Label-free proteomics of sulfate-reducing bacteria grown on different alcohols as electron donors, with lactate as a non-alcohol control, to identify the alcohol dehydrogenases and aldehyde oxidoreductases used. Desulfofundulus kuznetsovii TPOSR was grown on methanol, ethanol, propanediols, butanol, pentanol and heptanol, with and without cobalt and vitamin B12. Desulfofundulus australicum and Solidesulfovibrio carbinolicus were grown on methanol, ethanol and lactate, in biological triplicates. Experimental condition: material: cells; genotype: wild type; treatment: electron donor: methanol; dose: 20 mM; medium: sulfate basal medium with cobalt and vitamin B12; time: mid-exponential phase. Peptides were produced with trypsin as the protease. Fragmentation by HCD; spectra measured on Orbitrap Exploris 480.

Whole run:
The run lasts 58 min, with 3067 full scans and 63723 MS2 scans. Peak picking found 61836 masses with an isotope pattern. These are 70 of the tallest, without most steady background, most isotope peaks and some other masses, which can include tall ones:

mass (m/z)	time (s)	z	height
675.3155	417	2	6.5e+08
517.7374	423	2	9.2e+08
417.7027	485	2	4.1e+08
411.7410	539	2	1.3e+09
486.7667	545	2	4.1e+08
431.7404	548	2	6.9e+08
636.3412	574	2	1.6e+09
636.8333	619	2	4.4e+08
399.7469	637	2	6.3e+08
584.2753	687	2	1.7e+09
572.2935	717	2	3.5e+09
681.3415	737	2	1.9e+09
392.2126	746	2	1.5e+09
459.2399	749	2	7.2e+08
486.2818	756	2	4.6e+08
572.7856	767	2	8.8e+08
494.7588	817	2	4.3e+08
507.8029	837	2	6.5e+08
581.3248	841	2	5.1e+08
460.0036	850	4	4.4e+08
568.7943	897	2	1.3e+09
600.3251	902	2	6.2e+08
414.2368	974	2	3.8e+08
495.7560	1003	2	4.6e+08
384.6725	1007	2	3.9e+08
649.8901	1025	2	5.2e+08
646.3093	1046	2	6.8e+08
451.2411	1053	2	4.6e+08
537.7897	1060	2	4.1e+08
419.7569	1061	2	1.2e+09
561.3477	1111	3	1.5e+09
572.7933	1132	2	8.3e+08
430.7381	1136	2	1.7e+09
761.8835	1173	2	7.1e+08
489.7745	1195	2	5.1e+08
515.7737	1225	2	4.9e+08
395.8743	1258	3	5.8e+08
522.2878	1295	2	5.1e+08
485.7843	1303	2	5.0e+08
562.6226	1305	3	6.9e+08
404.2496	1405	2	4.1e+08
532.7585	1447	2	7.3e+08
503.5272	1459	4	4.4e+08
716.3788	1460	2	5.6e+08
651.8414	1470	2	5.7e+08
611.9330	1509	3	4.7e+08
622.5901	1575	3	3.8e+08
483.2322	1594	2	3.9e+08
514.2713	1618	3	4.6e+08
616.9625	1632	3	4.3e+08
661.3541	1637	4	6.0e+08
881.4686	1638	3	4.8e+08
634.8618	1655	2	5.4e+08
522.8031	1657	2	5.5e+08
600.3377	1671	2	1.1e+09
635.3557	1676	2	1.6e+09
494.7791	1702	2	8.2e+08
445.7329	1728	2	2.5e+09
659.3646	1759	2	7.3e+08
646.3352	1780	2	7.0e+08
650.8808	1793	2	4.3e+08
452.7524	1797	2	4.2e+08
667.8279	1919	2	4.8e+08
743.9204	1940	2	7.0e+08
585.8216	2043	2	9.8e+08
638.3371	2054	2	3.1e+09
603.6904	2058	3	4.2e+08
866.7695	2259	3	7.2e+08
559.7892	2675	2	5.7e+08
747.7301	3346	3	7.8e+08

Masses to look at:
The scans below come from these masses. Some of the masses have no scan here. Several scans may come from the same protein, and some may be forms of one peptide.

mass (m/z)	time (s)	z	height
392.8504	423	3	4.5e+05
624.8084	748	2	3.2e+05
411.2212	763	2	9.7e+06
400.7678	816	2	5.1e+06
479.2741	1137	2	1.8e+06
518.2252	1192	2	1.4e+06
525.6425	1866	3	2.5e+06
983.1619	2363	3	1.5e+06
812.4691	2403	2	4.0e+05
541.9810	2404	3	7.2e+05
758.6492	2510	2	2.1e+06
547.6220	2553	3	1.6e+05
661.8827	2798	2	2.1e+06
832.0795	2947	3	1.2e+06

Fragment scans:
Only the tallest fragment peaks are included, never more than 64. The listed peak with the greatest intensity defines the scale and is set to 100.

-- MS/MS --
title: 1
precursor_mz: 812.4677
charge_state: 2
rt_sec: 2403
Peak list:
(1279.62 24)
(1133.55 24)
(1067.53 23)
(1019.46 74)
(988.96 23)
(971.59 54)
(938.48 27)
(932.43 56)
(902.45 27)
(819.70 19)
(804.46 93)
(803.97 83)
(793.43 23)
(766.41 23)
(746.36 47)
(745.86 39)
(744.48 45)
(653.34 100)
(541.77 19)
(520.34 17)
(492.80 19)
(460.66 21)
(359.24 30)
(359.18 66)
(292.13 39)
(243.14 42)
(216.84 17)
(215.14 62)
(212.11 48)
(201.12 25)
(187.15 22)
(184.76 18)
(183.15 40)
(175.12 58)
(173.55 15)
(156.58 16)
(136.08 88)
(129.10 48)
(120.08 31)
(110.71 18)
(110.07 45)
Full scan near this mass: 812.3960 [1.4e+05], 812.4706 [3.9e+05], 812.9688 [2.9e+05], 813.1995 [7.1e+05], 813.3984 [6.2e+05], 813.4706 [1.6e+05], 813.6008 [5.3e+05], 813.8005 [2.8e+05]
What each peak is:
175.12,y1+ +R
359.24,y3+ +AL
971.59,y9+
653.34,b6+
766.41,b7+ +L
803.97,precursor-NH3++
804.46,precursor-NH3++ isotope
First choice: RNAPVDLVSLAEALR [strong, 90%]

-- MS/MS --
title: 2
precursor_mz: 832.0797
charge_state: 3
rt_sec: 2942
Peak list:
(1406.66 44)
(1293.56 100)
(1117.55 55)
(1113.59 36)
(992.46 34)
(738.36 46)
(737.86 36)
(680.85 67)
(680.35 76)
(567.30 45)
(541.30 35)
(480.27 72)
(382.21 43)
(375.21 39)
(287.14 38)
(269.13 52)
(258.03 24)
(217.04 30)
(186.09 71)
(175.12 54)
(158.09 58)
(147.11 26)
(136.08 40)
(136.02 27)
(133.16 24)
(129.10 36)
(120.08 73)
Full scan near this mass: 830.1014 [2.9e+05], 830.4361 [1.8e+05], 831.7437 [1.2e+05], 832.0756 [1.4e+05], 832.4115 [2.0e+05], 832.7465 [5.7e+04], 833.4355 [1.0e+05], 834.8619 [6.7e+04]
What each peak is:
175.12,y1+ +R
480.27,y4+ +PAH
567.30,y5+ +S
992.46,y8+ +DFY
1293.56,y11+ +GED
1406.66,y12+ +I
186.09,b2+ +NA
287.14,b3+ +T
269.13,b3-H2O+
382.21,b4-H2O+
158.09,a2+
120.08,immonium F
136.08,immonium Y
First choice: NATLFNLVDVIGEDDFYSPAHR as its M+1 isotope [strong, 90%]

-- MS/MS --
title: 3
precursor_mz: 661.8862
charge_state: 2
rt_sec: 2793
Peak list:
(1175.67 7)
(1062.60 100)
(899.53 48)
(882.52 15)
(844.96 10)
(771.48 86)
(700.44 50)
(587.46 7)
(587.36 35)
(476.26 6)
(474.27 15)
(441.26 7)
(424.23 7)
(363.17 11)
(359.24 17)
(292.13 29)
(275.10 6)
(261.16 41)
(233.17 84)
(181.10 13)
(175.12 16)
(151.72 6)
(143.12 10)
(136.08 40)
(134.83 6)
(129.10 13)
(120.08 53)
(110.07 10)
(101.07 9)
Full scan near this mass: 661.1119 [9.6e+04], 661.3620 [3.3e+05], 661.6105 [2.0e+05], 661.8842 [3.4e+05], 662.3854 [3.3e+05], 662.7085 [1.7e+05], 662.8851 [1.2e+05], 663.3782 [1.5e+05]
What each peak is:
175.12,y1+ +R
359.24,y3+ +LA
474.27,y4+ +D
587.36,y5+ +L
700.44,y6+ +I
771.48,y7+ +A
899.53,y8+ +Q
1062.60,y9+ +Y
1175.67,y10+ +I
261.16,b2+ +FI
424.23,b3+ +Y
882.52,y8-NH3+
441.26,y8-H2O++
233.17,a2+
292.13,int. YQ
363.17,int. YQA
101.07,immonium Q
120.08,immonium F
136.08,immonium Y
First choice: FIYQAILDLAR [strong, 90%]

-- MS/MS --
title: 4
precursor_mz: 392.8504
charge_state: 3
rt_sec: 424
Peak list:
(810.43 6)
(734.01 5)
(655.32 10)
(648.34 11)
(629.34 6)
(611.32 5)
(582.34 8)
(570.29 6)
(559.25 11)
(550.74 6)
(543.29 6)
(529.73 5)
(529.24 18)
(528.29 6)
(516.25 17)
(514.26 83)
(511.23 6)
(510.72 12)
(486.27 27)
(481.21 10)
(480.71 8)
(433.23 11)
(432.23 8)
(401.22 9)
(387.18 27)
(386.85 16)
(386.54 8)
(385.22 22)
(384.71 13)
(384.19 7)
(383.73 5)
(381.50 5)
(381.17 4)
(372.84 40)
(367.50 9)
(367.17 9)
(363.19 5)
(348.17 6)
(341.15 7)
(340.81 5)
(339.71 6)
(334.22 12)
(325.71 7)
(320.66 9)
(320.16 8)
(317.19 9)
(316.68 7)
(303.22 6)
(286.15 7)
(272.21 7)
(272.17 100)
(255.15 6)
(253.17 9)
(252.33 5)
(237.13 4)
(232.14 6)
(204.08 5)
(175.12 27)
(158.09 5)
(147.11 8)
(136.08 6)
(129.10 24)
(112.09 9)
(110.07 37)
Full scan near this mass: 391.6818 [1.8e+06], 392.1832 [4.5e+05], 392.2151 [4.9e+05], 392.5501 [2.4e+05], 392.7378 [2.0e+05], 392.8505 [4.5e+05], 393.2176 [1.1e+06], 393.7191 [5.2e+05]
What each peak is: no assignments
First choice: no peptide assigned

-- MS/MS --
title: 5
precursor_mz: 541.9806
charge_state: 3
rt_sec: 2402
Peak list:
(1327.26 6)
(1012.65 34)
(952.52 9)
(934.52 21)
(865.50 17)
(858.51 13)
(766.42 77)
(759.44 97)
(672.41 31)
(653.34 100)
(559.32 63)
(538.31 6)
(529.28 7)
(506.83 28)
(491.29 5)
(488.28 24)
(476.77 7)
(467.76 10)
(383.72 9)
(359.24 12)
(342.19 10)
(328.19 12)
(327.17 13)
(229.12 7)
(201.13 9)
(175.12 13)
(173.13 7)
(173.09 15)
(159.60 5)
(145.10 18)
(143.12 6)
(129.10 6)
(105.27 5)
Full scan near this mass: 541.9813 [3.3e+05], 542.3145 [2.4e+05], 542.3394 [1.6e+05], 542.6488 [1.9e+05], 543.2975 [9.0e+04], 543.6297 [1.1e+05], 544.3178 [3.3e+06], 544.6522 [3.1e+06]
The same neutral mass as scan 1, in a different charge state and at about the same time. The peaks in common include scan 1's b6+, b7+, y1+ and y3+.
What each peak is:
175.12,y1+ +R
359.24,y3+ +AL
488.28,y4+ +E
559.32,y5+ +A
672.41,y6+ +L
759.44,y7+ +S
858.51,y8+ +V
342.19,b3+ +RNA
538.31,b5+ +PV
653.34,b6+ +D
327.17,b6++
766.42,b7+ +L
383.72,b7++
865.50,b8+ +V
952.52,b9+ +S
476.77,b9++
934.52,b9-H2O+
467.76,b9-H2O++
173.13,int. SL-CO
201.13,int. SL
229.12,int. DL
328.19,int. VDL
First choice: RNAPVDLVSLAEALR [very strong, 99%]

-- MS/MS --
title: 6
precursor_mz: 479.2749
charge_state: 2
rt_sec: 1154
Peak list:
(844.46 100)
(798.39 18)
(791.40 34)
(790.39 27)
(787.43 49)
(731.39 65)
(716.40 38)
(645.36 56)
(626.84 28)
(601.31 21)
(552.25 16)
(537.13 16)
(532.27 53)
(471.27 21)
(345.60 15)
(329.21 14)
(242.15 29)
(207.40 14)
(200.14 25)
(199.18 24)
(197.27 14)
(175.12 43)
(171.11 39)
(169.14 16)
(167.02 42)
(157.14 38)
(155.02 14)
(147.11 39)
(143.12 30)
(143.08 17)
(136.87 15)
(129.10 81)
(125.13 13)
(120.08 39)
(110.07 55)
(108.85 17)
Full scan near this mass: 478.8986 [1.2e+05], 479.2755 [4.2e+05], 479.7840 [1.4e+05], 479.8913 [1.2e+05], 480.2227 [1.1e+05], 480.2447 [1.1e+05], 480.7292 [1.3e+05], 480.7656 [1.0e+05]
What each peak is:
175.12,y1+ +R
532.27,y4+ +VEE
645.36,y5+ +L
716.40,y6+ +A
787.43,y7+ +A
844.46,y8+ +G
171.11,b2+ +LG
242.15,b3+ +A
143.12,a2+
First choice: LGAALVEER [very strong, 99%]

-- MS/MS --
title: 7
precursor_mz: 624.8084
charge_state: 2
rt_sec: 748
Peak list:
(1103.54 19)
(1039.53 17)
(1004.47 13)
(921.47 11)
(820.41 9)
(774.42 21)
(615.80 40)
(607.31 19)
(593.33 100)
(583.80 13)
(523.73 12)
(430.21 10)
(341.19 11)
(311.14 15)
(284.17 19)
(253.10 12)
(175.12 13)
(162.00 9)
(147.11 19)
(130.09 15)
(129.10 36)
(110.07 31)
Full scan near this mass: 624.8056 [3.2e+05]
What each peak is: no assignments
First choice: not identified

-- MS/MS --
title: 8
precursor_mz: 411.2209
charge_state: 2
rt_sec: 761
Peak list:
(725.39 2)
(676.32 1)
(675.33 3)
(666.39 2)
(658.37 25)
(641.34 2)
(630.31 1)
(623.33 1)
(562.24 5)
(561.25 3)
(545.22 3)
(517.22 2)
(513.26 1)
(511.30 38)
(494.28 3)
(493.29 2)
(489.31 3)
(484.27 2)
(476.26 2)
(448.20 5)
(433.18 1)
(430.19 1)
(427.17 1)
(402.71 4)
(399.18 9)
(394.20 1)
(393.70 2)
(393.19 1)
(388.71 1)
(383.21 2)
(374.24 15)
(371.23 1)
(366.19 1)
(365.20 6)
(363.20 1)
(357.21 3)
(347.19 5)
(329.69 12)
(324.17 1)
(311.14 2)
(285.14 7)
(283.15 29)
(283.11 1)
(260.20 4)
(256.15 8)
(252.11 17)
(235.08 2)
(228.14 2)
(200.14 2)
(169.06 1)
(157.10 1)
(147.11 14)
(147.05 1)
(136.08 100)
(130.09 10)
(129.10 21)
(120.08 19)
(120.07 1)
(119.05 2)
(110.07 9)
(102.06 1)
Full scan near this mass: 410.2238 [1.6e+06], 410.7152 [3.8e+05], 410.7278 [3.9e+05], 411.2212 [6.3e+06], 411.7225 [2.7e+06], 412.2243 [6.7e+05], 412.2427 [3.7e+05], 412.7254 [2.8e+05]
What each peak is:
147.11,y1+ +K
260.20,y2+ +L
374.24,y3+ +N
448.20,b4+
562.24,b5+ +N
675.33,b6+ +L
129.10,y1-H2O+
130.09,y1-NH3+
357.21,y3-NH3+
430.19,b4-H2O+
545.22,b5-NH3+
402.71,precursor-NH3++
First choice: RSGM(ox)NLK [very weak, 35%]

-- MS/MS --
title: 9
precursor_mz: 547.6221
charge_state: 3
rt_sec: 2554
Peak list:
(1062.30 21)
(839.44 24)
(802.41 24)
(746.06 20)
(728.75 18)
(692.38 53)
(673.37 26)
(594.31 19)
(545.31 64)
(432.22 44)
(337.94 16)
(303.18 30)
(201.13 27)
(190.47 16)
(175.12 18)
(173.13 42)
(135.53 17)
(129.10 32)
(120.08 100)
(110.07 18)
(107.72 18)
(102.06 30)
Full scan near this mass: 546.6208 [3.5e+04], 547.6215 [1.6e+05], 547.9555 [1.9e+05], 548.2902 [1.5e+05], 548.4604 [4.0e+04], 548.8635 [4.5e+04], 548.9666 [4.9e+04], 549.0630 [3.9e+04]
What each peak is:
175.12,y1+ +R
303.18,y2+ +Q
432.22,y3+ +E
545.31,y4+ +I
673.37,y5+ +Q
802.41,y6+ +E
692.38,b6+
839.44,b7+ +F
201.13,a2+
102.06,immonium E
110.07,immonium H
120.08,immonium F
First choice: DIIHNVFEQIEQR [very strong, 99%]

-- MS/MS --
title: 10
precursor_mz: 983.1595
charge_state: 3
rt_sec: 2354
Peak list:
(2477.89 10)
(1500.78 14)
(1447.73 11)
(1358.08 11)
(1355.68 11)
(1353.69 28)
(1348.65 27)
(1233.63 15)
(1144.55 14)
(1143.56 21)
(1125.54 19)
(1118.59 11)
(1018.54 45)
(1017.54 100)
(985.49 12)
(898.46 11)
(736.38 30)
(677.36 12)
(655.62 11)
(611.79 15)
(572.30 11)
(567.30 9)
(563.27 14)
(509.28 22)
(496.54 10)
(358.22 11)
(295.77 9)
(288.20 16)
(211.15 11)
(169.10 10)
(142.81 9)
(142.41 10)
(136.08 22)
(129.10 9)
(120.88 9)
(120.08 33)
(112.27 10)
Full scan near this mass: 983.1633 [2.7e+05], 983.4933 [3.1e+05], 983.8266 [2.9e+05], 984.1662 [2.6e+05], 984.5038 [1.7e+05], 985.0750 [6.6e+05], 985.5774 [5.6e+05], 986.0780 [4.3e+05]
What each peak is:
288.20,y2+ +LR
736.38,y6+
1017.54,y9+ +PAI
509.28,y9++
1118.59,y10+ +T
1233.63,y11+ +D
1348.65,y12+ +D
1447.73,y13+ +V
898.46,b8+
985.49,b9+ +S
1143.56,b11+ +AS
1353.69,b13+ +PI
677.36,b13++
1500.78,b14+ +F
1125.54,b11-H2O+
563.27,b11-H2O++
611.79,b12-H2O++
169.10,int. PA
211.15,int. PI
358.22,int. PIF
120.08,immonium F
136.08,immonium Y
First choice: LYDAANHLSASPIFVDDTPAITTMDLR [strong, 90%]

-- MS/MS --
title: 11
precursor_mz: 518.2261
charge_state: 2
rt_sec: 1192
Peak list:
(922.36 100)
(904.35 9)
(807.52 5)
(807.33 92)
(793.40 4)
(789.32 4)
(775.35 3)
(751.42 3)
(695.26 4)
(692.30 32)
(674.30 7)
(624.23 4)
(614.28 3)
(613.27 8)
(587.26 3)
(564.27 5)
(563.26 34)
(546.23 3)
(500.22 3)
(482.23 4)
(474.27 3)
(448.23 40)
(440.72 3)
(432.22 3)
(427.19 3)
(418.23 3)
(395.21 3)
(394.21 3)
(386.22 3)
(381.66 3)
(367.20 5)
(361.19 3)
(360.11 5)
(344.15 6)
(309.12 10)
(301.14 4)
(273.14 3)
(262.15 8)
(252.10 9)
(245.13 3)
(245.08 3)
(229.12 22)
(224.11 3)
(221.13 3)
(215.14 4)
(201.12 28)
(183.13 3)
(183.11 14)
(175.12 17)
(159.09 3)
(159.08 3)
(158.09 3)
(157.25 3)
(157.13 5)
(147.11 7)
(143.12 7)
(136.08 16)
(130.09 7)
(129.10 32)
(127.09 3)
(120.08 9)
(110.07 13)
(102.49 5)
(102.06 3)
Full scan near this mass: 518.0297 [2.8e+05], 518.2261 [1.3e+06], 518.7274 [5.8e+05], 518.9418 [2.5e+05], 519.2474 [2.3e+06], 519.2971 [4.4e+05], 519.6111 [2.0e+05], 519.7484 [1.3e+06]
What each peak is:
175.12,y1+ +R
262.15,y2+ +S
448.23,y3+ +W
563.26,y4+ +D
692.30,y5+ +E
807.33,y6+ +D
922.36,y7+ +D
229.12,b2+ +LD
344.15,b3+ +D
158.09,y1-NH3+
245.13,y2-NH3+
546.23,y4-NH3+
674.30,y5-H2O+
789.32,y6-H2O+
904.35,y7-H2O+
201.12,a2+
245.08,int. DE
360.11,int. DDE
102.06,immonium E
159.09,immonium W
First choice: LDDEDWSR [very strong, 99%]

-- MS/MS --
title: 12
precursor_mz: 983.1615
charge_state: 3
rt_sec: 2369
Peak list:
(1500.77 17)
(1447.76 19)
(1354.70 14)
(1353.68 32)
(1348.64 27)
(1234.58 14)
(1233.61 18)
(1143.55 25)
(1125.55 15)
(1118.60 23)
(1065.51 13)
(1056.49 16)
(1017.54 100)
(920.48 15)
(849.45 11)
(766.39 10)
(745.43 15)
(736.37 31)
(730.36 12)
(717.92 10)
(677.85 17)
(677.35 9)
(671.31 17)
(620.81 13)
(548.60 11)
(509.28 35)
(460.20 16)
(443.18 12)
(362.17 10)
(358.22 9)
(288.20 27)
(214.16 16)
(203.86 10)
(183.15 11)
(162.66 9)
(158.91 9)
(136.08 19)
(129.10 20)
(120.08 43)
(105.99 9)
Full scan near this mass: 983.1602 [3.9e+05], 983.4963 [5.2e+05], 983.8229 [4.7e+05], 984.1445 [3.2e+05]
Same precursor as scan 10 and at about the same time. Recurring here: scan 10's b14+, y2+, y6+, y9+, y9++, y10+, y11+ and y12+.
What each peak is:
288.20,y2+ +LR
736.37,y6+
849.45,y7+ +I
920.48,y8+ +A
1017.54,y9+ +P
509.28,y9++
1118.60,y10+ +T
1233.61,y11+ +D
1348.64,y12+ +D
1143.55,b11+
620.81,b12++ +P
1353.68,b13+ +I
677.35,b13++
1500.77,b14+ +F
1125.55,b11-H2O+
362.17,int. FVD
120.08,immonium F
136.08,immonium Y
First choice: LYDAANHLSASPIFVDDTPAITTMDLR [strong, 90%]

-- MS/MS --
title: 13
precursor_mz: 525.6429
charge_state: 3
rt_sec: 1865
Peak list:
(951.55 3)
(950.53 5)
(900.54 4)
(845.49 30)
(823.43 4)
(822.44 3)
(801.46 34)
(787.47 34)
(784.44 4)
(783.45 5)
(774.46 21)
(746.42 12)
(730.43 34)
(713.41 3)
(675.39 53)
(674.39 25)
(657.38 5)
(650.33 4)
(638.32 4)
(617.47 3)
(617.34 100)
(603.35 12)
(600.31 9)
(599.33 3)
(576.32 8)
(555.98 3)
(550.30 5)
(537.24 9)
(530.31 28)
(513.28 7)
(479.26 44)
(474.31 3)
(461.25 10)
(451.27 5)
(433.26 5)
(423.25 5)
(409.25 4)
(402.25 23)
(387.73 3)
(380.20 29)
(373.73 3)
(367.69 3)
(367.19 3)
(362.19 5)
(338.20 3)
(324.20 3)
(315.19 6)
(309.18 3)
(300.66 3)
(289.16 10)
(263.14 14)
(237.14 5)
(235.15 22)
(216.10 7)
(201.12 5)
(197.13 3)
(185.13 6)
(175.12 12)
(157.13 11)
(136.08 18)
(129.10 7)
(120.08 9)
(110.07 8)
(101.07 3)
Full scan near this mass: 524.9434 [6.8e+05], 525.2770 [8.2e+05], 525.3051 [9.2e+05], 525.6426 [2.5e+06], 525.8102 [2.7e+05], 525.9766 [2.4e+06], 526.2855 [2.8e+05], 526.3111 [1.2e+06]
What each peak is:
175.12,y1+ +R
289.16,y2+ +N
402.25,y3+ +L
530.31,y4+ +Q
617.34,y5+ +S
309.18,y5++
730.43,y6+ +L
801.46,y7+ +A
900.54,y8+ +V
380.20,b3+ +ELH
479.26,b4+ +V
576.32,b5+ +P
675.39,b6+ +V
338.20,b6++
774.46,b7+ +V
387.73,b7++
845.49,b8+ +A
423.25,b8++
513.28,y4-NH3+
599.33,y5-H2O+
600.31,y5-NH3+
300.66,y5-NH3++
783.45,y7-H2O+
784.44,y7-NH3+
362.19,b3-H2O+
461.25,b4-H2O+
657.38,b6-H2O+
451.27,a4+
157.13,int. AL-CO
185.13,int. AL
197.13,int. VP
201.12,int. LS
216.10,int. SQ
237.14,int. HV
433.26,int. HVPV
101.07,immonium Q
110.07,immonium H
First choice: ELHVPVVALSQLNR [very strong, 99%]
Likely interfering peptide: VYLAEVLSR (2+), giving b2+ 263.14, y5+ 603.35, y6+ 674.39, y7+ 787.47, y8+ 950.53

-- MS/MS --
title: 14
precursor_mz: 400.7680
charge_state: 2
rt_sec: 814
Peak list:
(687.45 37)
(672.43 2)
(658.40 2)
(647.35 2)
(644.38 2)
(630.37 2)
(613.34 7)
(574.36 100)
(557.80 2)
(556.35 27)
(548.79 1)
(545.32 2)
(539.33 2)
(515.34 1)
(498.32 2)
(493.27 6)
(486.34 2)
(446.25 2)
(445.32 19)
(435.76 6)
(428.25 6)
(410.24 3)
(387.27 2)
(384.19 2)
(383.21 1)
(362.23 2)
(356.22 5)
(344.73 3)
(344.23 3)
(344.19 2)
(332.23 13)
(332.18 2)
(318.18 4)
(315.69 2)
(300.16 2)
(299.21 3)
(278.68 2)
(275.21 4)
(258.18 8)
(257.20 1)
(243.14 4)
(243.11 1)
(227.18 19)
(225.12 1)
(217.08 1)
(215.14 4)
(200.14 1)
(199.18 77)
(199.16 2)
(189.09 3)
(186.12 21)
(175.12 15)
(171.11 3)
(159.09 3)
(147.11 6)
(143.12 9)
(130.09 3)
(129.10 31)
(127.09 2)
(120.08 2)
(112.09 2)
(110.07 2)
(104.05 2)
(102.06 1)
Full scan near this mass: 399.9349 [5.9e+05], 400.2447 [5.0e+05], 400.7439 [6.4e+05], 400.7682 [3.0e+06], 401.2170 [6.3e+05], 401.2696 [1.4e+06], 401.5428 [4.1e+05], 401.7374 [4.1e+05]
What each peak is:
147.11,y1+ +K
275.21,y2+ +K
445.32,y4+ +AV
574.36,y5+ +E
687.45,y6+ +L
344.23,y6++
227.18,b2+ +LL
356.22,b3+ +E
129.10,y1-H2O+
130.09,y1-NH3+
257.20,y2-H2O+
556.35,y5-H2O+
278.68,y5-H2O++
199.18,a2+
143.12,int. AV-CO
171.11,int. AV
215.14,int. LE-CO
225.12,int. LE-H2O
243.14,int. LE
299.21,int. AVK
300.16,int. EAV
428.25,int. EAVK
102.06,immonium E
First choice: LLEAVKK [moderate, 65%]

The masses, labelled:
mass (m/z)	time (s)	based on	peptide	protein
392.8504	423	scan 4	unassigned	-
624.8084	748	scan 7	unassigned	-
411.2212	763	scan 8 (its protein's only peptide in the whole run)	RSGM(ox)NLK (only a guess)	Molecular chaperone DnaJ (A0A4P6HQ63), if the peptide is right (rests on one peptide)
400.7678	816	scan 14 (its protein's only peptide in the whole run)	LLEAVKK (uncertain)	Uncharacterized protein, MTH1187 family (A0A1M5D3U1), if the peptide is right (rests on one peptide)
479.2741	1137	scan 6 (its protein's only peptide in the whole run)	LGAALVEER	Divalent-cation tolerance protein CutA (A0A4P6HJM2) (rests on one peptide)
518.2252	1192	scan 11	LDDEDWSR	Replicative DNA helicase (A0A4V0YQZ3)
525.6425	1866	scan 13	ELHVPVVALSQLNR	Replicative DNA helicase (A0A4V0YQZ3)
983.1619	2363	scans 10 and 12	LYDAANHLSASPIFVDDTPAITTMDLR	Replicative DNA helicase (A0A4V0YQZ3)
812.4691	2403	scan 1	RNAPVDLVSLAEALR	Replicative DNA helicase (A0A4V0YQZ3)
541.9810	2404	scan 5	RNAPVDLVSLAEALR	Replicative DNA helicase (A0A4V0YQZ3)
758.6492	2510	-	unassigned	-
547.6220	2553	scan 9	DIIHNVFEQIEQR	Replicative DNA helicase (A0A4V0YQZ3)
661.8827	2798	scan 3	FIYQAILDLAR	Replicative DNA helicase (A0A4V0YQZ3)
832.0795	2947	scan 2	NATLFNLVDVIGEDDFYSPAHR as its M+1 isotope	Replicative DNA helicase (A0A4V0YQZ3)

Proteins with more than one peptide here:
- Scans 1, 2, 3, 5, 9, 10, 11, 12 and 13: 7 peptides of Replicative DNA helicase (C3Y92_12510, A0A4V0YQZ3, Solidesulfovibrio carbinolicus). These scans cover residues 57-104, 193-205, 297-331 and 380-393 of its 484 residues.